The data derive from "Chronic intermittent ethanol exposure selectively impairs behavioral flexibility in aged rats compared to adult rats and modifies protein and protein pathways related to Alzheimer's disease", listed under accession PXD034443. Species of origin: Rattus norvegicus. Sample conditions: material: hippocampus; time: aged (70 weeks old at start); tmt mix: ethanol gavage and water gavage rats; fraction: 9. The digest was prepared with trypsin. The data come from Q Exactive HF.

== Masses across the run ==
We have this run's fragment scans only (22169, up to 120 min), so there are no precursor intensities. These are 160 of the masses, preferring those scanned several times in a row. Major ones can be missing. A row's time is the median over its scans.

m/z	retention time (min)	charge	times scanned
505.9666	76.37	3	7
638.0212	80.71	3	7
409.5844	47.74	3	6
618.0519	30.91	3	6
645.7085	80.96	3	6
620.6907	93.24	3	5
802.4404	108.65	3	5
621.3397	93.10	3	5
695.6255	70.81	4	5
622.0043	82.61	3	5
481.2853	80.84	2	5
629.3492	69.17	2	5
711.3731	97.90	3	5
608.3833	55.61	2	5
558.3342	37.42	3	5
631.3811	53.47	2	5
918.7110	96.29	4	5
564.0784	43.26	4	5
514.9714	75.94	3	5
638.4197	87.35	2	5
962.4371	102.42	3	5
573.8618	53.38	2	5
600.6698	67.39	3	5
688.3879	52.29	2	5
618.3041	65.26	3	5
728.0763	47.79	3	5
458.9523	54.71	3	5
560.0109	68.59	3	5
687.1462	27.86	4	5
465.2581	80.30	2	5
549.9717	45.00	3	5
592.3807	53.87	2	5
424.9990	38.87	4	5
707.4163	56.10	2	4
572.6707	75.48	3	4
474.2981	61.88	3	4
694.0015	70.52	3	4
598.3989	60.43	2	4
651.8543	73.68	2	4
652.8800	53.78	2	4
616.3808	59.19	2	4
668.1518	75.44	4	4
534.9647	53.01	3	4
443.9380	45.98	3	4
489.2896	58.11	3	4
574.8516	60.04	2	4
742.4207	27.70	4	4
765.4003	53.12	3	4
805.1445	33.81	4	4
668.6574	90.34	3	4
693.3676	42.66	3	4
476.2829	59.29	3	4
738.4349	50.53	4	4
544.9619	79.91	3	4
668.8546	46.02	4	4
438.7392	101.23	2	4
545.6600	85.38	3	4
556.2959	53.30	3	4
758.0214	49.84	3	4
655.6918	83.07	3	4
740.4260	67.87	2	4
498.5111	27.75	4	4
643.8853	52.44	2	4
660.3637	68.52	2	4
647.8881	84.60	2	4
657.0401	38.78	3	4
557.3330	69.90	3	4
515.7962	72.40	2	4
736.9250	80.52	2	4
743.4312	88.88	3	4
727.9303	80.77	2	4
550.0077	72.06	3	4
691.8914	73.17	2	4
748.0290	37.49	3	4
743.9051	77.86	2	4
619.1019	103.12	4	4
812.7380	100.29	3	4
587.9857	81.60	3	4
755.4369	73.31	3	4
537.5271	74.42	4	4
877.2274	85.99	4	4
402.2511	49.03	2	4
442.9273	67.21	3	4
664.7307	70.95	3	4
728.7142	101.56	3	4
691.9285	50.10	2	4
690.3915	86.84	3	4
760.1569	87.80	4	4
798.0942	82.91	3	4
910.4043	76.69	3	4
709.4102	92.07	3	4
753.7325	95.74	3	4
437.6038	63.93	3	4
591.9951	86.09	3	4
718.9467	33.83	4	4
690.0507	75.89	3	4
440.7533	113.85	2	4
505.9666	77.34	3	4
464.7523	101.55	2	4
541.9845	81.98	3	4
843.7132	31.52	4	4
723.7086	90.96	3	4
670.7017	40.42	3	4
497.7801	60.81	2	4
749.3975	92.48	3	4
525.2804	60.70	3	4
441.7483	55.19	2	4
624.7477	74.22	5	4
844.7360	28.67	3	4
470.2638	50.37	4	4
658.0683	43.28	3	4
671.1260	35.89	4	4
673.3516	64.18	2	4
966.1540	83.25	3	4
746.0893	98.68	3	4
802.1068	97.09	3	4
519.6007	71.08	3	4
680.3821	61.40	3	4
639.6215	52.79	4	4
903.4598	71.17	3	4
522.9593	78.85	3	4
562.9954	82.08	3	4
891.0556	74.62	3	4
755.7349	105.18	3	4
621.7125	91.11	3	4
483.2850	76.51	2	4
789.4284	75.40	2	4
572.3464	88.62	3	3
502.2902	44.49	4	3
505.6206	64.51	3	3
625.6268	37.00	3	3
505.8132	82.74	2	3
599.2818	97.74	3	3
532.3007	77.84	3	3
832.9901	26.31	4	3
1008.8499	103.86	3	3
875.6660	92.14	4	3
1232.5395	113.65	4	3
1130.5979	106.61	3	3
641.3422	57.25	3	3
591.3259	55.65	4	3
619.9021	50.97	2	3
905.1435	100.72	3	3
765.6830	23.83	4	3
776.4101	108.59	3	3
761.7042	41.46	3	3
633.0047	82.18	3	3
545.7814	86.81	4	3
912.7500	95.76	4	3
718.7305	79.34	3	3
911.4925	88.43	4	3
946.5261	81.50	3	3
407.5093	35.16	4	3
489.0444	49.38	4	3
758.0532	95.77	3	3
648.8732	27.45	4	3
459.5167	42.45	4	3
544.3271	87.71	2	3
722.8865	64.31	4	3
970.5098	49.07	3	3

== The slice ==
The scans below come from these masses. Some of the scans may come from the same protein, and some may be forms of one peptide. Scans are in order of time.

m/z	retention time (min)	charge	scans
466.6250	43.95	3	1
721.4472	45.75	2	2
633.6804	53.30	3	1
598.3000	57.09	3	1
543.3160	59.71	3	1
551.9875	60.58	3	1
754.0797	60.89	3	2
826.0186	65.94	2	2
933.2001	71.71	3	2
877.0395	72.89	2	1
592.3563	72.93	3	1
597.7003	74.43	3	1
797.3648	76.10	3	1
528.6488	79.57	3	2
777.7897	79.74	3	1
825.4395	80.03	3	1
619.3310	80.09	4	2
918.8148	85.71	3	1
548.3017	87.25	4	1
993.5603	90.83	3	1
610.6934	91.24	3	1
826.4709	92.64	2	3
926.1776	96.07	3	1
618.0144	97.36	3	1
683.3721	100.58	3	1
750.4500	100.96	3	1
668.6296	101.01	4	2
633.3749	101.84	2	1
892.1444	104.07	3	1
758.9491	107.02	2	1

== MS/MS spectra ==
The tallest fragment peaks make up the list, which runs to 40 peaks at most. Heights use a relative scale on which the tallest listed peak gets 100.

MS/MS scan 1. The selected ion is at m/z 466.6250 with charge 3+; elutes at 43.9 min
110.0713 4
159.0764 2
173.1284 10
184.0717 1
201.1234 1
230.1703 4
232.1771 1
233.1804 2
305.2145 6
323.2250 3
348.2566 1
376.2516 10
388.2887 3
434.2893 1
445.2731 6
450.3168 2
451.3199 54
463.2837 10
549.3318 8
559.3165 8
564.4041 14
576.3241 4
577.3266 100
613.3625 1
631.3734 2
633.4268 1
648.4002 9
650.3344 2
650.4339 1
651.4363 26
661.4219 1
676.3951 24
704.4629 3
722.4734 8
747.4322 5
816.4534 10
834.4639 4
Top candidate: [+304.2071]-ASNVASIK[+304.2071] [0.99]
Peak identities:
451.3199 y1 +K[+304.2071]
564.4041 y2 +I
651.4363 y3 +S
722.4734 y4 +A
376.2516 b1 +[+304.2071]-A
463.2837 b2 +S
577.3266 b3 +N
676.3951 b4 +V
747.4322 b5 +A
834.4639 b6 +S
434.2893 y1-NH3
633.4268 y3-H2O
704.4629 y4-H2O
445.2731 b2-H2O
559.3165 b3-H2O
816.4534 b6-H2O
348.2566 a1
549.3318 a3
648.4002 a4
159.0764 internal AS
173.1284 internal SI-CO
201.1234 internal SI
305.2145 cleaved tag

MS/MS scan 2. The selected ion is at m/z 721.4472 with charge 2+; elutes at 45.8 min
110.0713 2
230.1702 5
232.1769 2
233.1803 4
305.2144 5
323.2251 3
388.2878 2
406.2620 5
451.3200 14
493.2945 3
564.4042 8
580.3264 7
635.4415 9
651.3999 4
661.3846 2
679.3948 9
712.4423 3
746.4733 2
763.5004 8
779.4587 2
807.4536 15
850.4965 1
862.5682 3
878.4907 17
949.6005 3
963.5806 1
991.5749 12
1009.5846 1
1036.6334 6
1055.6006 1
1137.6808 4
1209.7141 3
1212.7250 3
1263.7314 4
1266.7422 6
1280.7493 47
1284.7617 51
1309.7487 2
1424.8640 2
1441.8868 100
Top candidate: [+304.2071]-TSSVQALK[+304.2071] [0.99]
Peak identities:
451.3200 y1 +K[+304.2071]
564.4042 y2 +L
635.4415 y3 +A
763.5004 y4 +Q
862.5682 y5 +V
949.6005 y6 +S
1036.6334 y7 +S
406.2620 b1 +[+304.2071]-T
493.2945 b2 +S
580.3264 b3 +S
679.3948 b4 +V
807.4536 b5 +Q
878.4907 b6 +A
991.5749 b7 +L
746.4733 y4-NH3
661.3846 b4-H2O
651.3999 a4
779.4587 a5
850.4965 a6
963.5806 a7
712.4423 prec-H2O++
1441.8868 prec
305.2144 cleaved tag

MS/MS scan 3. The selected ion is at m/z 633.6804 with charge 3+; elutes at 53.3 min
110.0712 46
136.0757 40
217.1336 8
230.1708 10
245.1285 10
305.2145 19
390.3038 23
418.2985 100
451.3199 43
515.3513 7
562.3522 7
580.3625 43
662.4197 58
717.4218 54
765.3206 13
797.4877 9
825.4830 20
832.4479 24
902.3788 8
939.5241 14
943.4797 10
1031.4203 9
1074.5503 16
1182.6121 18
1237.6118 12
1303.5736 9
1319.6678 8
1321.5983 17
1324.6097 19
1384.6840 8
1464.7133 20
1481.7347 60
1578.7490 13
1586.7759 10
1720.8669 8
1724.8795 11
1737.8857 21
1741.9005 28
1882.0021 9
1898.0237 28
Top candidate: [+304.2071]-LPFYNQDHEK[+304.2071] [0.99]
Peak identities:
451.3199 y1 +K[+304.2071]
580.3625 y2 +E
717.4218 y3 +H
832.4479 y4 +D
1074.5503 y6 +NQ
1237.6118 y7 +Y
1384.6840 y8 +F
1481.7347 y9 +P
418.2985 b1 +[+304.2071]-L
515.3513 b2 +P
662.4197 b3 +F
825.4830 b4 +Y
939.5241 b5 +N
1182.6121 b7 +QD
1319.6678 b8 +H
562.3522 y2-H2O
943.4797 y5-NH3
1464.7133 y9-NH3
390.3038 a1
797.4877 a4
217.1336 internal PF-CO
245.1285 internal PF
765.3206 internal PFYNQD
110.0712 Imm-H
136.0757 Imm-Y
305.2145 cleaved tag

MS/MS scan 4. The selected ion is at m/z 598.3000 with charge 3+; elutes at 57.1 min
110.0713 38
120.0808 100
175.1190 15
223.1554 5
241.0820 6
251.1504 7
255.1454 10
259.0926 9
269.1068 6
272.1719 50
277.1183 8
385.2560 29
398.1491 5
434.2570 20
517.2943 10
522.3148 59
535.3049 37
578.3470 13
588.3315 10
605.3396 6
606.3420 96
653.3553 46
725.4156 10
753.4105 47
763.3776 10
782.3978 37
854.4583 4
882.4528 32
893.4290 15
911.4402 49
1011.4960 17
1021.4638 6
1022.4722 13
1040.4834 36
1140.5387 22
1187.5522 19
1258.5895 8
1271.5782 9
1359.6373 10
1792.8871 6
Top candidate: [+304.2071]-ETAFEEEMHLPR [0.99]
Peak identities:
175.1190 y1 +R
272.1719 y2 +P
385.2560 y3 +L
522.3148 y4 +H
653.3553 y5 +M
782.3978 y6 +E
911.4402 y7 +E
1040.4834 y8 +E
1187.5522 y9 +F
1258.5895 y10 +A
1359.6373 y11 +T
434.2570 b1 +[+304.2071]-E
535.3049 b2 +T
606.3420 b3 +A
753.4105 b4 +F
882.4528 b5 +E
1011.4960 b6 +E
1140.5387 b7 +E
1271.5782 b8 +M
255.1454 y2-NH3
893.4290 y7-H2O
1022.4722 y8-H2O
517.2943 b2-H2O
588.3315 b3-H2O
578.3470 a3
725.4156 a4
854.4583 a5
1792.8871 prec
223.1554 internal HL-CO
241.0820 internal EE-H2O
251.1504 internal HL
259.0926 internal EE
269.1068 internal MH
277.1183 internal FE
398.1491 internal EMH
110.0713 Imm-H
120.0808 Imm-F

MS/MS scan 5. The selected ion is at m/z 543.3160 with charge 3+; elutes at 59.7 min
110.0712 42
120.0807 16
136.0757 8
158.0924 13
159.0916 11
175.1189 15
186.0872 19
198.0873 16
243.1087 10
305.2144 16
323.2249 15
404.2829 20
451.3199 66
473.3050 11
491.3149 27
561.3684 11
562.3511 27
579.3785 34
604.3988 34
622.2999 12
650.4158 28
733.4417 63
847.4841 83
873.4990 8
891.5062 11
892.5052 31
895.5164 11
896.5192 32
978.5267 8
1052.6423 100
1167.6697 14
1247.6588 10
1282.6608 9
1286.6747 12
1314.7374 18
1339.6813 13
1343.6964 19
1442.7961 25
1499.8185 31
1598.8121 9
Top candidate: [+304.2071]-VSLENMAQK[+304.2071] [0.99]
Peak identities:
451.3199 y1 +K[+304.2071]
579.3785 y2 +Q
650.4158 y3 +A
404.2829 b1 +[+304.2071]-V
491.3149 b2 +S
604.3988 b3 +L
733.4417 b4 +E
847.4841 b5 +N
978.5267 b6 +M
561.3684 y2-H2O
562.3511 y2-NH3
473.3050 b2-H2O
305.2144 cleaved tag

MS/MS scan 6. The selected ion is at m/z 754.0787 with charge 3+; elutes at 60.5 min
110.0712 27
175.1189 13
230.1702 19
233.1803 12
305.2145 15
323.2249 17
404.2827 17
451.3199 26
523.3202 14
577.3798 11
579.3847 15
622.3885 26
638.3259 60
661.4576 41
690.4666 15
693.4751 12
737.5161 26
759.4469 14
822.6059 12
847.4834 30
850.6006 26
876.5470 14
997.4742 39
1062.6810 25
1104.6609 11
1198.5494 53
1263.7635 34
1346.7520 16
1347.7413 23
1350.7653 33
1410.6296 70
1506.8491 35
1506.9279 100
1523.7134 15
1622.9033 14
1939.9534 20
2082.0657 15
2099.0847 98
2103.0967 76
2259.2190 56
Top candidate: [+304.2071]-K[+304.2071]IPDSNPFDATAGYR [0.99]
Peak identities:
175.1189 y1 +R
638.3259 y6
997.4742 y9 +PFD
1198.5494 y11 +SN
1410.6296 y13 +PD
1523.7134 y14 +I
737.5161 b1 +[+304.2071]-K[+304.2071]
850.6006 b2 +I
1062.6810 b4 +PD
1263.7635 b6 +SN
1622.9033 b9 +PFD
822.6059 a2
305.2145 cleaved tag
Likely interfering peptide: [+304.2071]-VLDSGAPIK[+304.2071] (2+), giving y1 451.3199, y3 661.4576, b6 847.4834, y6 876.5470, y8 1104.6609

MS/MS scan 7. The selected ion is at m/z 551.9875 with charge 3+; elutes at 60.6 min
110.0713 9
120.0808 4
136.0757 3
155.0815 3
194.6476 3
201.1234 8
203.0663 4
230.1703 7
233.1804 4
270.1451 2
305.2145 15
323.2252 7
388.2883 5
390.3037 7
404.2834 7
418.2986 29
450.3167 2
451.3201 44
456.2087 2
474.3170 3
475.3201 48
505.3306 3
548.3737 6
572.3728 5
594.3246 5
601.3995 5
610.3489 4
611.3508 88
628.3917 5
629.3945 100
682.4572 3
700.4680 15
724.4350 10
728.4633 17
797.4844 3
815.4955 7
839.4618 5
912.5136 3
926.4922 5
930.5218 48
Top candidate: [+304.2071]-LGPGVSDIC[+57.0215]K[+304.2071] [0.99]
Peak identities:
451.3201 y1 +K[+304.2071]
611.3508 y2 +C[+57.0215]
724.4350 y3 +I
839.4618 y4 +D
926.4922 y5 +S
418.2986 b1 +[+304.2071]-L
475.3201 b2 +G
572.3728 b3 +P
629.3945 b4 +G
728.4633 b5 +V
815.4955 b6 +S
930.5218 b7 +D
594.3246 y2-NH3
797.4844 b6-H2O
912.5136 b7-H2O
390.3037 a1
601.3995 a4
700.4680 a5
155.0815 internal GP
203.0663 internal SD
456.2087 internal PGVSD
305.2145 cleaved tag

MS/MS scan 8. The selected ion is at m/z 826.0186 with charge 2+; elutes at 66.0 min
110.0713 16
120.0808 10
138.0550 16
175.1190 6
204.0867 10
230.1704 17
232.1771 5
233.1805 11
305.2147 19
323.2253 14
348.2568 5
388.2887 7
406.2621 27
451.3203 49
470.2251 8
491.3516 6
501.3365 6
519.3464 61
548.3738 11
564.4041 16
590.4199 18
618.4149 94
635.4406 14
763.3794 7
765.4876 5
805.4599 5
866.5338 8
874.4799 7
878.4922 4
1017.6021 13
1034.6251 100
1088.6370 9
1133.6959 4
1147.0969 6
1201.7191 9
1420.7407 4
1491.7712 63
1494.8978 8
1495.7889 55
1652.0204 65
Top candidate: [+304.2071]-TLVPATEAIK[+304.2071] [0.99]
Peak identities:
451.3203 y1 +K[+304.2071]
564.4041 y2 +I
635.4406 y3 +A
406.2621 b1 +[+304.2071]-T
519.3464 b2 +L
618.4149 b3 +V
501.3365 b2-H2O
491.3516 a2
590.4199 a3
470.2251 internal PATEA
305.2147 cleaved tag

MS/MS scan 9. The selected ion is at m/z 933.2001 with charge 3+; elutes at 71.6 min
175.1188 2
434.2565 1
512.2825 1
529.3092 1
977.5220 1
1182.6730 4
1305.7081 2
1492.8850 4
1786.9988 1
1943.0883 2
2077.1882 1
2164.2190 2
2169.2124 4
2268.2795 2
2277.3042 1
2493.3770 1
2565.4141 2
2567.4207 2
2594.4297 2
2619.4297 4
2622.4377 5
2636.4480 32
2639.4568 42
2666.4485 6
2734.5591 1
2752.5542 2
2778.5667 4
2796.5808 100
Top candidate: [+304.2071]-ESLSGQAATRPLVATVGLNVPASVR [0.90]
Peak identities:
175.1188 y1 +R
529.3092 y5
1492.8850 y15
2077.1882 y21
2164.2190 y22 +S
2277.3042 y23 +L
1182.6730 y24++ +S
434.2565 b1 +[+304.2071]-E
977.5220 b7
1305.7081 b10 +ATR
1786.9988 b15
1943.0883 b17 +VG
512.2825 y5-NH3

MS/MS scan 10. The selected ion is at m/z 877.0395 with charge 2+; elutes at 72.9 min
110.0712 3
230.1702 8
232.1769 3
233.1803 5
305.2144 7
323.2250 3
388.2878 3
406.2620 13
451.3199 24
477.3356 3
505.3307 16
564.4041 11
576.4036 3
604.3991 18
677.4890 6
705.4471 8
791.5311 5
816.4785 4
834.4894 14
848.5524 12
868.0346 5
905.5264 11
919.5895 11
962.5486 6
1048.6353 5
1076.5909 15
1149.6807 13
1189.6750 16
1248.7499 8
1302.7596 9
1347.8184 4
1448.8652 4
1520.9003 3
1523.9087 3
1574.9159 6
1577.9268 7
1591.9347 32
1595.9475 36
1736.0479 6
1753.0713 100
Top candidate: [+304.2071]-TVVTEAGNLLK[+304.2071] [0.99]
Peak identities:
451.3199 y1 +K[+304.2071]
564.4041 y2 +L
677.4890 y3 +L
791.5311 y4 +N
848.5524 y5 +G
919.5895 y6 +A
1048.6353 y7 +E
1149.6807 y8 +T
1248.7499 y9 +V
1347.8184 y10 +V
406.2620 b1 +[+304.2071]-T
505.3307 b2 +V
604.3991 b3 +V
705.4471 b4 +T
834.4894 b5 +E
905.5264 b6 +A
962.5486 b7 +G
1076.5909 b8 +N
1189.6750 b9 +L
1302.7596 b10 +L
816.4785 b5-H2O
477.3356 a2
576.4036 a3
868.0346 prec-H2O++
1753.0713 prec
305.2144 cleaved tag

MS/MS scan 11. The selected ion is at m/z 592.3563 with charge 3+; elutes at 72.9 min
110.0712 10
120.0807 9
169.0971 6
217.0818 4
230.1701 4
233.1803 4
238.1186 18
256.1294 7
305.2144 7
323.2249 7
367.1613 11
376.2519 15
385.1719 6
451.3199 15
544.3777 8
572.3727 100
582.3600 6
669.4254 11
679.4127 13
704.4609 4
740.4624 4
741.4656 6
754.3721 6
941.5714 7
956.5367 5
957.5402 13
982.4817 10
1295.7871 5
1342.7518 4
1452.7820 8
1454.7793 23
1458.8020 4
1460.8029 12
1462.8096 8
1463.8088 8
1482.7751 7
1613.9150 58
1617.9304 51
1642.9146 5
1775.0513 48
Top candidate: [+304.2071]-TVVTEAGNLLK[+304.2071], carrying a sodium ion in place of a proton (+21.982 Da) at an undetermined site [0.30] / another sequence or form [0.70]
Peak identities:
451.3199 y1 +K[+304.2071]
1775.0513 prec
305.2144 cleaved tag

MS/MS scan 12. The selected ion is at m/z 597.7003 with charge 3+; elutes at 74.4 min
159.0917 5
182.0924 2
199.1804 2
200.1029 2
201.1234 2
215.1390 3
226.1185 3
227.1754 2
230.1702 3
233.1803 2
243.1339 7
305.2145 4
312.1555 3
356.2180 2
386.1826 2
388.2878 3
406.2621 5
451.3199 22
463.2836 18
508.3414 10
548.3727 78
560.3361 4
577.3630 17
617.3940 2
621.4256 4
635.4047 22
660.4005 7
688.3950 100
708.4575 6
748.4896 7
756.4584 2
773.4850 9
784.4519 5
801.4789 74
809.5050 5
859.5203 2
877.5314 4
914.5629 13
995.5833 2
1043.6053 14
Top candidate: [+304.2071]-TGPQLLELSPK[+304.2071] [0.99]
Peak identities:
451.3199 y1 +K[+304.2071]
548.3727 y2 +P
635.4047 y3 +S
748.4896 y4 +L
877.5314 y5 +E
406.2621 b1 +[+304.2071]-T
463.2836 b2 +G
560.3361 b3 +P
688.3950 b4 +Q
801.4789 b5 +L
914.5629 b6 +L
1043.6053 b7 +E
617.3940 y3-H2O
859.5203 y5-H2O
784.4519 b5-NH3
660.4005 a4
773.4850 a5
199.1804 internal LL-CO
201.1234 internal LS
215.1390 internal LE-CO
226.1185 internal PQ
227.1754 internal LL
243.1339 internal LE
356.2180 internal LLE
305.2145 cleaved tag

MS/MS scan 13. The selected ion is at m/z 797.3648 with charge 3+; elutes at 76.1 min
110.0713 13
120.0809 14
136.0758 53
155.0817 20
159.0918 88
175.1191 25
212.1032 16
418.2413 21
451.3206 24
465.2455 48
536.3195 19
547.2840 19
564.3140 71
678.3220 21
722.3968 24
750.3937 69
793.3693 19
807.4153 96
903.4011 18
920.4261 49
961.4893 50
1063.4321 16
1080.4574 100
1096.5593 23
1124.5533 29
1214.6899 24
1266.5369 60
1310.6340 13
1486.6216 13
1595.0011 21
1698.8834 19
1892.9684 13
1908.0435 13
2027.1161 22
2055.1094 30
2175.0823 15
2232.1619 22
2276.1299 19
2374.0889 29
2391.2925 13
Top candidate: [+304.2071]-C[+57.0215]VWGPGYWC[+57.0215]QNMETAAR [0.99]
Peak identities:
175.1191 y1 +R
418.2413 y4 +TAA
547.2840 y5 +E
678.3220 y6 +M
920.4261 y8 +QN
1080.4574 y9 +C[+57.0215]
1266.5369 y10 +W
1486.6216 y12 +GY
465.2455 b1 +[+304.2071]-C[+57.0215]
564.3140 b2 +V
750.3937 b3 +W
807.4153 b4 +G
961.4893 b6 +PG
1124.5533 b7 +Y
1310.6340 b8 +W
903.4011 y8-NH3
1063.4321 y9-NH3
536.3195 a2
722.3968 a3
1096.5593 a7
155.0817 internal GP
212.1032 internal GPG
136.0758 Imm-Y
159.0918 Imm-W

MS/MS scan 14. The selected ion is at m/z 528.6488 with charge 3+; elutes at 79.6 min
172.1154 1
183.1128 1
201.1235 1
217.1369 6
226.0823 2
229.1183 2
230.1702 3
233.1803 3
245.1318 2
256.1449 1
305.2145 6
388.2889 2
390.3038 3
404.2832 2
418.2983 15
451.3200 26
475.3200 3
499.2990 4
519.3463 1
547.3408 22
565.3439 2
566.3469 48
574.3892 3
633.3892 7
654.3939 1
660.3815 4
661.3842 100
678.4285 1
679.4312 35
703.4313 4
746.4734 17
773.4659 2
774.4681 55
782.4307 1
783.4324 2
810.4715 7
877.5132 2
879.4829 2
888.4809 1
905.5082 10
Top candidate: [+304.2071]-LENLMLDK[+304.2071] [0.99]
Peak identities:
451.3200 y1 +K[+304.2071]
566.3469 y2 +D
679.4312 y3 +L
810.4715 y4 +M
418.2983 b1 +[+304.2071]-L
547.3408 b2 +E
661.3842 b3 +N
774.4681 b4 +L
905.5082 b5 +M
888.4809 b5-NH3
390.3038 a1
519.3463 a2
633.3892 a3
746.4734 a4
877.5132 a5
201.1235 internal LD-CO
217.1369 internal LM-CO
229.1183 internal LD
245.1318 internal LM
305.2145 cleaved tag
Likely interfering peptide: [+304.2071]-VAVEPPWPLNR (3+), giving b2 475.3200, y4 499.2990, b3 574.3892, b4 703.4313, y6 782.4307, y7 879.4829

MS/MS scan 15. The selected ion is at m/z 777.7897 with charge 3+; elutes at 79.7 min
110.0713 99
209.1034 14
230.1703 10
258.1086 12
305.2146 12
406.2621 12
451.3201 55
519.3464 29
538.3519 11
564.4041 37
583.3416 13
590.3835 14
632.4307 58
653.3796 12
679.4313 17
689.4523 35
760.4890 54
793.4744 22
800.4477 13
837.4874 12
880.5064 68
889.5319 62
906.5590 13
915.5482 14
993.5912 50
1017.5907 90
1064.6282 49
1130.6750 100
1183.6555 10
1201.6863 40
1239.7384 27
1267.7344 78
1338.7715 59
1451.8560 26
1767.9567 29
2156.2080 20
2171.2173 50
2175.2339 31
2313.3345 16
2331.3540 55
Top candidate: [+304.2071]-TLLQEQLHALSNDIK[+304.2071] [0.99]
Peak identities:
451.3201 y1 +K[+304.2071]
564.4041 y2 +I
679.4313 y3 +D
793.4744 y4 +N
880.5064 y5 +S
993.5912 y6 +L
1064.6282 y7 +A
1201.6863 y8 +H
406.2621 b1 +[+304.2071]-T
519.3464 b2 +L
632.4307 b3 +L
760.4890 b4 +Q
889.5319 b5 +E
1017.5907 b6 +Q
1130.6750 b7 +L
1267.7344 b8 +H
1338.7715 b9 +A
1451.8560 b10 +L
1767.9567 b13 +SND
1239.7384 a8
2331.3540 prec
209.1034 internal HA
258.1086 internal QE
110.0713 Imm-H
305.2146 cleaved tag

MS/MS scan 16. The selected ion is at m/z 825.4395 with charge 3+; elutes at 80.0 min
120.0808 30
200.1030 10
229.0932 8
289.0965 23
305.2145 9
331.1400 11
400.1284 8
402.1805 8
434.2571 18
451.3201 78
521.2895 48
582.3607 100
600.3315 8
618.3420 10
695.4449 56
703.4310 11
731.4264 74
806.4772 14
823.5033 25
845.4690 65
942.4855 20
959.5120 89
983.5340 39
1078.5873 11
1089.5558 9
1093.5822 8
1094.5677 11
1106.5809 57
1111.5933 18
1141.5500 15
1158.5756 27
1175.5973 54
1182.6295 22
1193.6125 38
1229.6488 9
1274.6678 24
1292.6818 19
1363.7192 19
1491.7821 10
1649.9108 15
Top candidate: [+304.2071]-ESPLNNFSVAQC[+57.0215]QLMK[+304.2071] [0.99]
Peak identities:
451.3201 y1 +K[+304.2071]
582.3607 y2 +M
695.4449 y3 +L
823.5033 y4 +Q
983.5340 y5 +C[+57.0215]
1111.5933 y6 +Q
1182.6295 y7 +A
434.2571 b1 +[+304.2071]-E
521.2895 b2 +S
618.3420 b3 +P
731.4264 b4 +L
845.4690 b5 +N
959.5120 b6 +N
1106.5809 b7 +F
1193.6125 b8 +S
1292.6818 b9 +V
1363.7192 b10 +A
1491.7821 b11 +Q
806.4772 y4-NH3
1094.5677 y6-NH3
600.3315 b3-H2O
942.4855 b6-NH3
1089.5558 b7-NH3
1175.5973 b8-H2O
1274.6678 b9-H2O
703.4310 a4
1078.5873 a7
200.1030 internal AQ
229.0932 internal NN
289.0965 internal QC[+57.0215]
402.1805 internal C[+57.0215]QL
120.0808 Imm-F
305.2145 cleaved tag

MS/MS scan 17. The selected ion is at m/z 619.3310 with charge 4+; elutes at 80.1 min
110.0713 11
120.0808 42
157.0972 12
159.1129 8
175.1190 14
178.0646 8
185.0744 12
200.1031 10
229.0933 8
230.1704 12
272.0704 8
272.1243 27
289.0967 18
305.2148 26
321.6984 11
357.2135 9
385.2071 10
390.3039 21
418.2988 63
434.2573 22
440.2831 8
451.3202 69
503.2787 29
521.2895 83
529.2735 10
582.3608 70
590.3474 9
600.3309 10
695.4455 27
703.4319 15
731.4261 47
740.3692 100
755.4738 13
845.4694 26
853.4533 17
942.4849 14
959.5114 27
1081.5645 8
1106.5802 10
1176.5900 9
Same neutral mass as scan 16, in a different charge state and at about the same time. Recurring here: that scan's b2, b4, b5, b6, b7, y1, y2 and y3.
Top candidate: [+304.2071]-ESPLNNFSVAQC[+57.0215]QLMK[+304.2071] [0.99]
Peak identities:
451.3202 y1 +K[+304.2071]
582.3608 y2 +M
695.4455 y3 +L
434.2573 b1 +[+304.2071]-E
521.2895 b2 +S
731.4261 b4 +PL
845.4694 b5 +N
959.5114 b6 +N
1106.5802 b7 +F
503.2787 b2-H2O
600.3309 b3-H2O
942.4849 b6-NH3
1176.5900 b8-NH3
590.3474 a3
703.4319 a4
200.1031 internal AQ
229.0933 internal NN
289.0967 internal QC[+57.0215]
120.0808 Imm-F
305.2148 cleaved tag

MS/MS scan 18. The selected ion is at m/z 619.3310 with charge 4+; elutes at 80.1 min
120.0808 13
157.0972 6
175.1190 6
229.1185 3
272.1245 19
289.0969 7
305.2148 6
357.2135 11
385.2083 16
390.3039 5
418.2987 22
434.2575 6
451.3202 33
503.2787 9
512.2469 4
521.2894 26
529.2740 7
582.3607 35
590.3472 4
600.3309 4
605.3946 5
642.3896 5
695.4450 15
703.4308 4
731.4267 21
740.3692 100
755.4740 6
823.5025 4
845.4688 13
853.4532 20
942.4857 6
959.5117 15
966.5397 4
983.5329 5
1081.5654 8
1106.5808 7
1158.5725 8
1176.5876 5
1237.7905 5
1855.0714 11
Same precursor as scan 17 and at about the same time. The peaks in common include that scan's b2, b4, b5, b6, b7, y1, y2 and y3.
Top candidate: [+304.2071]-ESPLNNFSVAQC[+57.0215]QLMK[+304.2071] [0.99]
Peak identities:
451.3202 y1 +K[+304.2071]
582.3607 y2 +M
695.4450 y3 +L
823.5025 y4 +Q
983.5329 y5 +C[+57.0215]
434.2575 b1 +[+304.2071]-E
521.2894 b2 +S
731.4267 b4 +PL
845.4688 b5 +N
959.5117 b6 +N
1106.5808 b7 +F
503.2787 b2-H2O
600.3309 b3-H2O
942.4857 b6-NH3
1176.5876 b8-NH3
590.3472 a3
703.4308 a4
289.0969 internal QC[+57.0215]
120.0808 Imm-F
305.2148 cleaved tag

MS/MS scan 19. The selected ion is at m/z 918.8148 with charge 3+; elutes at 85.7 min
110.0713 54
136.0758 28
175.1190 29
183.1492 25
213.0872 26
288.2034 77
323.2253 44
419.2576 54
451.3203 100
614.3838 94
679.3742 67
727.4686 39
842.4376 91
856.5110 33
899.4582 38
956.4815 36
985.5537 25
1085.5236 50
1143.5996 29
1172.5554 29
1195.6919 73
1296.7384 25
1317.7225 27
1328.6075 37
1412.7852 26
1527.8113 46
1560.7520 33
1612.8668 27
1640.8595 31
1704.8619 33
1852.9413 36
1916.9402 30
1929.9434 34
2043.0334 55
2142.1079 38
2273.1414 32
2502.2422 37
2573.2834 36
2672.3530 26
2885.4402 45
Top candidate: [+304.2071]-NAVSQFVSSMSASADVLAM[+15.9949]SK[+304.2071] [0.40] / [+304.2071]-NAVSQFVSSM[+15.9949]SASADVLAMSK[+304.2071] [0.15] / another sequence or form [0.45]
Positional isomers that this scan does not fully resolve.
Peak identities (top candidate):
451.3203 y1 +K[+304.2071]
1704.8619 y14
419.2576 b1 +[+304.2071]-N

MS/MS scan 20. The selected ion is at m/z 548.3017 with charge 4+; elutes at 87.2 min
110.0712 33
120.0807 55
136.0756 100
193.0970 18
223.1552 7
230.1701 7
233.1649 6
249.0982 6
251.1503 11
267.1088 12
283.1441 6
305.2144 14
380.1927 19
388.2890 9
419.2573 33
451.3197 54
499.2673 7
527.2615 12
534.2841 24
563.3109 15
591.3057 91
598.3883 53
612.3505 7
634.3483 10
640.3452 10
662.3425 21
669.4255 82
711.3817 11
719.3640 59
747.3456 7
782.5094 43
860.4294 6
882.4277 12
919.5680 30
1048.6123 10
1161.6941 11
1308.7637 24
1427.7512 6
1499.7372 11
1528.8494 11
Top candidate: [+304.2071]-NN[+0.9840]GAGYFLEHLAFK[+304.2071] [0.99]
Peak identities:
451.3197 y1 +K[+304.2071]
598.3883 y2 +F
669.4255 y3 +A
782.5094 y4 +L
919.5680 y5 +H
1048.6123 y6 +E
1161.6941 y7 +L
1308.7637 y8 +F
1528.8494 y10 +GY
419.2573 b1 +[+304.2071]-N
534.2841 b2 +N[+0.9840]
591.3057 b3 +G
662.3425 b4 +A
719.3640 b5 +G
882.4277 b6 +Y
563.3109 a3
634.3483 a4
223.1552 internal HL-CO
249.0982 internal EH-H2O
251.1503 internal HL
267.1088 internal EH
380.1927 internal LEH
527.2615 internal FLEH
110.0712 Imm-H
120.0807 Imm-F
136.0756 Imm-Y
305.2144 cleaved tag

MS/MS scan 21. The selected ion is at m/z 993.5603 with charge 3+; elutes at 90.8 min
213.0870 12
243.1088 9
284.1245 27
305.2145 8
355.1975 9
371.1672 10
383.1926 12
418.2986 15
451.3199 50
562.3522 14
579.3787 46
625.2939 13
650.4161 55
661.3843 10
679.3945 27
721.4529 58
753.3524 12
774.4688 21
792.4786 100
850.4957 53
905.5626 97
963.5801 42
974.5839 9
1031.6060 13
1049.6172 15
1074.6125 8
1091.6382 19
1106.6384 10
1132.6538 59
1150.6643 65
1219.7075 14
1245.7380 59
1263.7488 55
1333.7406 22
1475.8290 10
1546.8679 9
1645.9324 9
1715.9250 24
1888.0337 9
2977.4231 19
Top candidate: [+304.2071]-LSSSLISGTLPDAVNQQLEAAQK[+304.2071] [0.99]
Peak identities:
451.3199 y1 +K[+304.2071]
579.3787 y2 +Q
650.4161 y3 +A
721.4529 y4 +A
850.4957 y5 +E
963.5801 y6 +L
1091.6382 y7 +Q
1219.7075 y8 +Q
1333.7406 y9 +N
1715.9250 y13
418.2986 b1 +[+304.2071]-L
679.3945 b4 +SSS
792.4786 b5 +L
905.5626 b6 +I
1049.6172 b8 +SG
1150.6643 b9 +T
1263.7488 b10 +L
1475.8290 b12 +PD
1546.8679 b13 +A
1645.9324 b14 +V
1888.0337 b16 +NQ
562.3522 y2-NH3
1074.6125 y7-NH3
661.3843 b4-H2O
774.4688 b5-H2O
974.5839 b7-H2O
1031.6060 b8-H2O
1132.6538 b9-H2O
1245.7380 b10-H2O
213.0870 internal PD
243.1088 internal NQ
284.1245 internal PDA
371.1672 internal NQQ
383.1926 internal PDAV
625.2939 internal PDAVNQ
305.2145 cleaved tag

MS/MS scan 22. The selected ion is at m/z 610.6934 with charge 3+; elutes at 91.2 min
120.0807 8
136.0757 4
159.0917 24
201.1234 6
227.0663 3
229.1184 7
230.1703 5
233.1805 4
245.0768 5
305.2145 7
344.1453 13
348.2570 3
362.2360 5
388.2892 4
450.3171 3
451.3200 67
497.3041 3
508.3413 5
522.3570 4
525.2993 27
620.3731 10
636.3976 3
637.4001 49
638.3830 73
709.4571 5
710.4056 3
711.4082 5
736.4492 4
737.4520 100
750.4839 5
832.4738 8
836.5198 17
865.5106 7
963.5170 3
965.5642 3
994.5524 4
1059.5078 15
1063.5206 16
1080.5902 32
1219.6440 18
Top candidate: [+304.2071]-GYIVVEDLWK[+304.2071] [0.99]
Peak identities:
451.3200 y1 +K[+304.2071]
637.4001 y2 +W
750.4839 y3 +L
865.5106 y4 +D
994.5524 y5 +E
362.2360 b1 +[+304.2071]-G
525.2993 b2 +Y
638.3830 b3 +I
737.4520 b4 +V
836.5198 b5 +V
965.5642 b6 +E
1080.5902 b7 +D
620.3731 b3-H2O
497.3041 a2
709.4571 a4
201.1234 internal VE-CO
227.0663 internal ED-H2O
229.1184 internal VE
245.0768 internal ED
344.1453 internal VED
136.0757 Imm-Y
159.0917 Imm-W
305.2145 cleaved tag

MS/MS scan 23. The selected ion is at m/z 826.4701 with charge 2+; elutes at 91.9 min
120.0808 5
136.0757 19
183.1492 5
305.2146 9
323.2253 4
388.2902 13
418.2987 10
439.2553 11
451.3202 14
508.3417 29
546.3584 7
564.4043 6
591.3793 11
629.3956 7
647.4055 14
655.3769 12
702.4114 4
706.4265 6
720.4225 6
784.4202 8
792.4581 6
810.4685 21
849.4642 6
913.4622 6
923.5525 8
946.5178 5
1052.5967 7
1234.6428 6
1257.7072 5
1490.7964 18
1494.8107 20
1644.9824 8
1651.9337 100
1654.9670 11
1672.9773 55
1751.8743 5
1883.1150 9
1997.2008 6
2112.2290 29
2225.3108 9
Top candidate: [+304.2071]-LGLQN[+0.9840]DLFSLAR [0.35] / [+304.2071]-LGLQ[+0.9840]NDLFSLAR [0.10] / another sequence or form [0.55]
Positional isomers that this scan does not fully resolve.
Peak identities (top candidate):
706.4265 y6
1234.6428 y11
418.2987 b1 +[+304.2071]-L
946.5178 b6
1651.9337 prec
120.0808 Imm-F
305.2146 cleaved tag

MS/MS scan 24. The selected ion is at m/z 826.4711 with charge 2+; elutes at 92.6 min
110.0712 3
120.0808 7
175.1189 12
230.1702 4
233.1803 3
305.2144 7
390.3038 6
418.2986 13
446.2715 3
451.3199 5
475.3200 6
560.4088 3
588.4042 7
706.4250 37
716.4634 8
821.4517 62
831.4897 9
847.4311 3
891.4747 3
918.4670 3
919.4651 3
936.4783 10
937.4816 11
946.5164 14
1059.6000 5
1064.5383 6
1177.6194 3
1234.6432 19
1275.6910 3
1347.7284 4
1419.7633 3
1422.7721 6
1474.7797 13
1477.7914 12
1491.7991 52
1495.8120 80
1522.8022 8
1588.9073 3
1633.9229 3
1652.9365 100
Top candidate: [+304.2071]-LGLQN[+0.9840]DLFSLAR [0.99]
Peak identities:
175.1189 y1 +R
446.2715 y4 +SLA
706.4250 y6 +LF
821.4517 y7 +D
936.4783 y8 +N[+0.9840]
1064.5383 y9 +Q
1177.6194 y10 +L
1234.6432 y11 +G
418.2986 b1 +[+304.2071]-L
475.3200 b2 +G
588.4042 b3 +L
716.4634 b4 +Q
831.4897 b5 +N[+0.9840]
946.5164 b6 +D
1059.6000 b7 +L
918.4670 y8-H2O
1275.6910 b9-H2O
390.3038 a1
560.4088 a3
120.0808 Imm-F
305.2144 cleaved tag
919.4651 y8-H2O M+1
937.4816 y8 M+1

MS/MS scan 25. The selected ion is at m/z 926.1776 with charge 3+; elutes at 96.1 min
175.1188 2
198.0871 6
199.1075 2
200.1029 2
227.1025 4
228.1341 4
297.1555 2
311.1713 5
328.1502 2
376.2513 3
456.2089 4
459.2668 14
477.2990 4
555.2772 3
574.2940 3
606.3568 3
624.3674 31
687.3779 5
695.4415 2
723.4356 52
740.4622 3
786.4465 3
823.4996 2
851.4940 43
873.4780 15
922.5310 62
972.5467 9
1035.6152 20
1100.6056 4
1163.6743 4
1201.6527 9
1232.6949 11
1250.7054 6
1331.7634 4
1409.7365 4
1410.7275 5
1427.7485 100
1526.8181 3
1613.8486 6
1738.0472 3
Top candidate: [+304.2071]-ATFVQALQSVPETQVSVLDNGLR [0.99]
Peak identities:
175.1188 y1 +R
459.2668 y4 +NGL
574.2940 y5 +D
687.3779 y6 +L
786.4465 y7 +V
873.4780 y8 +S
972.5467 y9 +V
1100.6056 y10 +Q
1201.6527 y11 +T
1427.7485 y13 +PE
1526.8181 y14 +V
1613.8486 y15 +S
376.2513 b1 +[+304.2071]-A
477.2990 b2 +T
624.3674 b3 +F
723.4356 b4 +V
851.4940 b5 +Q
922.5310 b6 +A
1035.6152 b7 +L
1163.6743 b8 +Q
1250.7054 b9 +S
1409.7365 y13-H2O
1410.7275 y13-NH3
606.3568 b3-H2O
1232.6949 b9-H2O
1331.7634 b10-H2O
695.4415 a4
823.4996 a5
199.1075 internal PE-CO
200.1029 internal QA
227.1025 internal PE
228.1341 internal VQ
328.1502 internal PET
456.2089 internal PETQ
555.2772 internal PETQV

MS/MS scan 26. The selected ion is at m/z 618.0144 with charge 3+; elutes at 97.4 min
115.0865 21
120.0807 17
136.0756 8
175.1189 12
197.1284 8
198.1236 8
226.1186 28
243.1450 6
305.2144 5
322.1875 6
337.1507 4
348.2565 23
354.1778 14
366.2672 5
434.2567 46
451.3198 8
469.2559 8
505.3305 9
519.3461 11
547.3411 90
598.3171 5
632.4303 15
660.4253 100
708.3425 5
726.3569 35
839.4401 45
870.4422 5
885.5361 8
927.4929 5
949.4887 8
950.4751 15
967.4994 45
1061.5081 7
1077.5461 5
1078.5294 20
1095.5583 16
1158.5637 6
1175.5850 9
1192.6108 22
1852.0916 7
Top candidate: [+304.2071]-ELLPQQLEQFFR [0.99]
Peak identities:
175.1189 y1 +R
322.1875 y2 +F
469.2559 y3 +F
726.3569 y5 +EQ
839.4401 y6 +L
967.4994 y7 +Q
1095.5583 y8 +Q
1192.6108 y9 +P
434.2567 b1 +[+304.2071]-E
547.3411 b2 +L
660.4253 b3 +L
885.5361 b5 +PQ
708.3425 y5-H2O
949.4887 y7-H2O
950.4751 y7-NH3
1077.5461 y8-H2O
1078.5294 y8-NH3
1175.5850 y9-NH3
519.3461 a2
632.4303 a3
198.1236 internal PQ-CO
226.1186 internal PQ
354.1778 internal PQQ
120.0807 Imm-F
305.2144 cleaved tag

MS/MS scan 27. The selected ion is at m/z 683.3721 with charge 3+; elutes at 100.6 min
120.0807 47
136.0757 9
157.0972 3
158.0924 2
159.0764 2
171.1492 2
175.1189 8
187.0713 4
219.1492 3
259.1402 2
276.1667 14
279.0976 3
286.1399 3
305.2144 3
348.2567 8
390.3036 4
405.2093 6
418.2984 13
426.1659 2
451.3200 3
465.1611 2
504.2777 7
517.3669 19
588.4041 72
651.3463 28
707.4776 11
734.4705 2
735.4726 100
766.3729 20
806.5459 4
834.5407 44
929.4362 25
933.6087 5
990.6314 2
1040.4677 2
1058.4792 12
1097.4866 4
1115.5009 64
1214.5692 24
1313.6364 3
Top candidate: [+304.2071]-LVAFVVGEYDFVETR [0.99]
Peak identities:
175.1189 y1 +R
276.1667 y2 +T
405.2093 y3 +E
504.2777 y4 +V
651.3463 y5 +F
766.3729 y6 +D
929.4362 y7 +Y
1058.4792 y8 +E
1115.5009 y9 +G
1214.5692 y10 +V
1313.6364 y11 +V
418.2984 b1 +[+304.2071]-L
517.3669 b2 +V
588.4041 b3 +A
735.4726 b4 +F
834.5407 b5 +V
933.6087 b6 +V
990.6314 b7 +G
158.0924 y1-NH3
259.1402 y2-NH3
1040.4677 y8-H2O
1097.4866 y9-H2O
390.3036 a1
707.4776 a4
806.5459 a5
157.0972 internal VG
159.0764 internal GE-CO
187.0713 internal GE
279.0976 internal YD
286.1399 internal VGE
426.1659 internal YDF
465.1611 internal GEYD
120.0807 Imm-F
136.0757 Imm-Y
305.2144 cleaved tag

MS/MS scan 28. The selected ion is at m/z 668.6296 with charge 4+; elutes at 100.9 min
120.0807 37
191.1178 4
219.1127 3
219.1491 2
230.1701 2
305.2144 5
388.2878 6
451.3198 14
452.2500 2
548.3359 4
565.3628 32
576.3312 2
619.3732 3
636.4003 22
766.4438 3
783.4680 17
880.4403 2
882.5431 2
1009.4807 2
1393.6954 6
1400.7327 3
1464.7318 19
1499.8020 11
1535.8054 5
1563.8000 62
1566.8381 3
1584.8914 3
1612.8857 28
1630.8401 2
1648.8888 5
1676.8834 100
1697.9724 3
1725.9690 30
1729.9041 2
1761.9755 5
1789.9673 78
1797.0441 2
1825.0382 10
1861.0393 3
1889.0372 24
Top candidate: [+304.2071]-M[+15.9949]LAEDELRDAVLLVFANK[+304.2071] [0.99]
Peak identities:
451.3198 y1 +K[+304.2071]
565.3628 y2 +N
636.4003 y3 +A
783.4680 y4 +F
882.5431 y5 +V
452.2500 b1 +[+304.2071]-M[+15.9949]
880.4403 b5
1009.4807 b6 +E
1393.6954 b9 +LRD
1464.7318 b10 +A
1563.8000 b11 +V
1676.8834 b12 +L
1789.9673 b13 +L
1889.0372 b14 +V
548.3359 y2-NH3
619.3732 y3-NH3
766.4438 y4-NH3
1400.7327 b10-CH4SO
1499.8020 b11-CH4SO
1612.8857 b12-CH4SO
1725.9690 b13-CH4SO
1825.0382 b14-CH4SO
1535.8054 a11
1648.8888 a12
1761.9755 a13
1861.0393 a14
191.1178 internal FA-CO
219.1127 internal FA
120.0807 Imm-F
305.2144 cleaved tag

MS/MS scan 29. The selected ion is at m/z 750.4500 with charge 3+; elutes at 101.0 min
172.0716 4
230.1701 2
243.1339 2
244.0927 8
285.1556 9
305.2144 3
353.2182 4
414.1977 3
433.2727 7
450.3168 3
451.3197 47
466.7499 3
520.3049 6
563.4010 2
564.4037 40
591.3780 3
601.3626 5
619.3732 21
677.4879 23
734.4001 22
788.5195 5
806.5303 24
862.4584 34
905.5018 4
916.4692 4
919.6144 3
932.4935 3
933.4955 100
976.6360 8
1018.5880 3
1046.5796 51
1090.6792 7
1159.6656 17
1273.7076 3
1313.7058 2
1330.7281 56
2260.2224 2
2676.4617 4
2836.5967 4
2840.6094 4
Top candidate: [+304.2071]-QSVDQALLNGLELLK[+304.2071] [0.99]
Peak identities:
451.3197 y1 +K[+304.2071]
564.4037 y2 +L
677.4879 y3 +L
806.5303 y4 +E
919.6144 y5 +L
976.6360 y6 +G
1090.6792 y7 +N
433.2727 b1 +[+304.2071]-Q
520.3049 b2 +S
619.3732 b3 +V
734.4001 b4 +D
862.4584 b5 +Q
933.4955 b6 +A
1046.5796 b7 +L
1159.6656 b8 +L
1273.7076 b9 +N
1330.7281 b10 +G
788.5195 y4-H2O
601.3626 b3-H2O
916.4692 b6-NH3
1313.7058 b10-NH3
591.3780 a3
905.5018 a6
1018.5880 a7
172.0716 internal NG
243.1339 internal LE
244.0927 internal DQ
285.1556 internal LNG
414.1977 internal VDQA
305.2144 cleaved tag

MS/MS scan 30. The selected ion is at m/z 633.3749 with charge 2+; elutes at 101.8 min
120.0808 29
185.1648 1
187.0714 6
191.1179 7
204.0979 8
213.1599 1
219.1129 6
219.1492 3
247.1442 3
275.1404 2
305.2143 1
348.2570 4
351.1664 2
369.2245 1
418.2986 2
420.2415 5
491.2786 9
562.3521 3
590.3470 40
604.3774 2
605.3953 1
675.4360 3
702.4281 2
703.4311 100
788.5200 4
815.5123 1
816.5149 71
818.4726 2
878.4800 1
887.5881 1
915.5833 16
Top candidate: [+304.2071]-DAVLLVFAN [0.99]
Peak identities:
204.0979 y2 +AN
351.1664 y3 +F
420.2415 b1 +[+304.2071]-D
491.2786 b2 +A
590.3470 b3 +V
703.4311 b4 +L
816.5149 b5 +L
915.5833 b6 +V
187.0714 y2-NH3
562.3521 a3
675.4360 a4
788.5200 a5
887.5881 a6
185.1648 internal VL-CO
191.1179 internal FA-CO
213.1599 internal VL
219.1129 internal FA
219.1492 internal VF-CO
247.1442 internal VF
120.0808 Imm-F
305.2143 cleaved tag

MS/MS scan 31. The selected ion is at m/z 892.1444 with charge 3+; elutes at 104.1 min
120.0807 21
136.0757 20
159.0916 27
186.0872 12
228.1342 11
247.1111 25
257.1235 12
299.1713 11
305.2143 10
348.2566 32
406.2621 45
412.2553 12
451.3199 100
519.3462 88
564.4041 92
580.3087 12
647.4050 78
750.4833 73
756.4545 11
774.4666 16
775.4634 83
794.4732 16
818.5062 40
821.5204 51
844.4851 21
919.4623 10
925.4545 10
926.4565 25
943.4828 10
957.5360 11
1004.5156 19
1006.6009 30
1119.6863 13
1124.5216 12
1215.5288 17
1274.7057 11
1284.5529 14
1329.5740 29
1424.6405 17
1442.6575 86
Top candidate: [+304.2071]-TIQQC[+47.9847]C[+57.0215]ENILLNAAWLK[+304.2071] [0.90]
Peak identities:
451.3199 y1 +K[+304.2071]
564.4041 y2 +L
750.4833 y3 +W
821.5204 y4 +A
1006.6009 y6 +NA
1119.6863 y7 +L
406.2621 b1 +[+304.2071]-T
519.3462 b2 +I
647.4050 b3 +Q
775.4634 b4 +Q
926.4565 b5 +C[+47.9847]
1215.5288 b7 +C[+57.0215]E
1329.5740 b8 +N
1442.6575 b9 +I
1424.6405 b9-H2O
186.0872 internal NA
228.1342 internal NI
257.1235 internal QQ
299.1713 internal LNA
412.2553 internal LLNA
159.0916 Imm-W
305.2143 cleaved tag

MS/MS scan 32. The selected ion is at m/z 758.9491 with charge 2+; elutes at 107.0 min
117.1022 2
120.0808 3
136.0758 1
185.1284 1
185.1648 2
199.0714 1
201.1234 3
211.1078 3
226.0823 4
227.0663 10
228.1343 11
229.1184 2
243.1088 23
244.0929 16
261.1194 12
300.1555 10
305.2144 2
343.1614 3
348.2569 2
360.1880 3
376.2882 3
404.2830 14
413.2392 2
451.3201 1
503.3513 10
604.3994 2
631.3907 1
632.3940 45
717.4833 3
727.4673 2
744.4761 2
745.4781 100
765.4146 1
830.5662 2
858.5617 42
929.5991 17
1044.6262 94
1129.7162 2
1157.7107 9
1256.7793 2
Top candidate: [+304.2071]-VVELLADIVQN [0.99]
Peak identities:
261.1194 y2 +QN
360.1880 y3 +V
404.2830 b1 +[+304.2071]-V
503.3513 b2 +V
632.3940 b3 +E
745.4781 b4 +L
858.5617 b5 +L
929.5991 b6 +A
1044.6262 b7 +D
1157.7107 b8 +I
1256.7793 b9 +V
243.1088 y2-H2O
244.0929 y2-NH3
343.1614 y3-NH3
727.4673 b4-H2O
376.2882 a1
604.3994 a3
717.4833 a4
830.5662 a5
1129.7162 a8
185.1284 internal LA
201.1234 internal VE-CO
211.1078 internal VE-H2O
228.1343 internal VQ
229.1184 internal VE
300.1555 internal LAD
413.2392 internal LLAD
305.2144 cleaved tag

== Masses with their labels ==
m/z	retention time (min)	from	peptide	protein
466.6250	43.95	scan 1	[+304.2071]-ASNVASIK[+304.2071]	Dst
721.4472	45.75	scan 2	[+304.2071]-TSSVQALK[+304.2071]	Dst
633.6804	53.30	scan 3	[+304.2071]-LPFYNQDHEK[+304.2071]	Akt1 (or a close relative)
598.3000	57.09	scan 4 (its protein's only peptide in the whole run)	[+304.2071]-ETAFEEEMHLPR	Gprc5b (rests on one peptide)
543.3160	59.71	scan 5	[+304.2071]-VSLENMAQK[+304.2071]	Dst
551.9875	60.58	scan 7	[+304.2071]-LGPGVSDIC[+57.0215]K[+304.2071]	Psap
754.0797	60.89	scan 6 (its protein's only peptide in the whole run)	[+304.2071]-K[+304.2071]IPDSNPFDATAGYR	Rab11fip2 (rests on one peptide)
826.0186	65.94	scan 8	[+304.2071]-TLVPATEAIK[+304.2071]	Psap
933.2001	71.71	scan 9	[+304.2071]-ESLSGQAATRPLVATVGLNVPASVR	Uqcrfs1
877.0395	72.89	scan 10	[+304.2071]-TVVTEAGNLLK[+304.2071]	Psap
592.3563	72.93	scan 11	[+304.2071]-TVVTEAGNLLK[+304.2071] and a sodium ion in place of a proton (+21.982 Da), position not fixed by the fragments (only a guess)	Psap, if the peptide is right
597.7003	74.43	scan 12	[+304.2071]-TGPQLLELSPK[+304.2071]	Dst
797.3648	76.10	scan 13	[+304.2071]-C[+57.0215]VWGPGYWC[+57.0215]QNMETAAR	a variant or close relative of Psap
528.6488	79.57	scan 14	[+304.2071]-LENLMLDK[+304.2071]	Akt1 (or a close relative)
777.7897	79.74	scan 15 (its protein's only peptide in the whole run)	[+304.2071]-TLLQEQLHALSNDIK[+304.2071]	Wdr11 (rests on one peptide)
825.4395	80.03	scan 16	[+304.2071]-ESPLNNFSVAQC[+57.0215]QLMK[+304.2071]	Akt1
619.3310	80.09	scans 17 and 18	[+304.2071]-ESPLNNFSVAQC[+57.0215]QLMK[+304.2071]	Akt1
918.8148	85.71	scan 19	[+304.2071]-NAVSQFVSSMSASADVLAM[+15.9949]SK[+304.2071] (only a guess)	Uqcrfs1, if the peptide is right
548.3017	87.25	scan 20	[+304.2071]-NN[+0.9840]GAGYFLEHLAFK[+304.2071]	Uqcrc1
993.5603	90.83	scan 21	[+304.2071]-LSSSLISGTLPDAVNQQLEAAQK[+304.2071]	Dst
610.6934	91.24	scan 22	[+304.2071]-GYIVVEDLWK[+304.2071]	Apoo
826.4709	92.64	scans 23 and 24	[+304.2071]-LGLQN[+0.9840]DLFSLAR	Npepps
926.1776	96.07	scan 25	[+304.2071]-ATFVQALQSVPETQVSVLDNGLR	Uqcrc1
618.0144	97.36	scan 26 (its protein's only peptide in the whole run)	[+304.2071]-ELLPQQLEQFFR	Ca14 (rests on one peptide)
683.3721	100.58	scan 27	[+304.2071]-LVAFVVGEYDFVETR	Npepps
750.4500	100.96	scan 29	[+304.2071]-QSVDQALLNGLELLK[+304.2071]	Dst
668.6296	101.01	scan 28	[+304.2071]-M[+15.9949]LAEDELRDAVLLVFANK[+304.2071]	Arf1 (or a close relative)
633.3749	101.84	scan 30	[+304.2071]-DAVLLVFAN	Arf1 (or a close relative)
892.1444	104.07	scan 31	[+304.2071]-TIQQC[+47.9847]C[+57.0215]ENILLNAAWLK[+304.2071]	Npepps
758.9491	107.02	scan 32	[+304.2071]-VVELLADIVQN	Uqcrc1

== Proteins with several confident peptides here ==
- Scans 1, 2, 5, 12, 21 and 29: 6 peptides of Dystonin (Dst, A0A8I5ZQD4). These scans cover residues 1168-1175, 4852-4874, 5148-5156, 5758-5772, 6093-6103 and 6961-6968 of its 7701 residues.
- Scans 3, 14, 16, 17 and 18: 3 peptides of RAC-alpha serine/threonine-protein kinase (Akt1, P47196). These scans cover residues 49-64, 277-284 and 347-356 of its 480 residues. 2 of the peptides could also come from a close relative.
- Scans 7, 8, 10 and 13: 4 peptides of Prosaposin (Psap, P10960) or of its close relatives. Scan 11 may belong here too.
- Scans 20, 25 and 32: 3 peptides of Cytochrome b-c1 complex subunit 1, mitochondrial (Uqcrc1, Q68FY0). These scans cover residues 36-58, 86-99 and 143-153 of its 480 residues.
- Scans 24, 27 and 31: 3 peptides of Aminopeptidase (Npepps, F1M9V7). These scans cover residues 246-260, 617-628 and 884-900 of its 920 residues. Scan 23 may belong here too.
- Scans 28 and 30: 2 peptides of ADP-ribosylation factor 1 (Arf1, P84079). These scans cover residues 110-127 of its 181 residues. Each could also come from a close relative.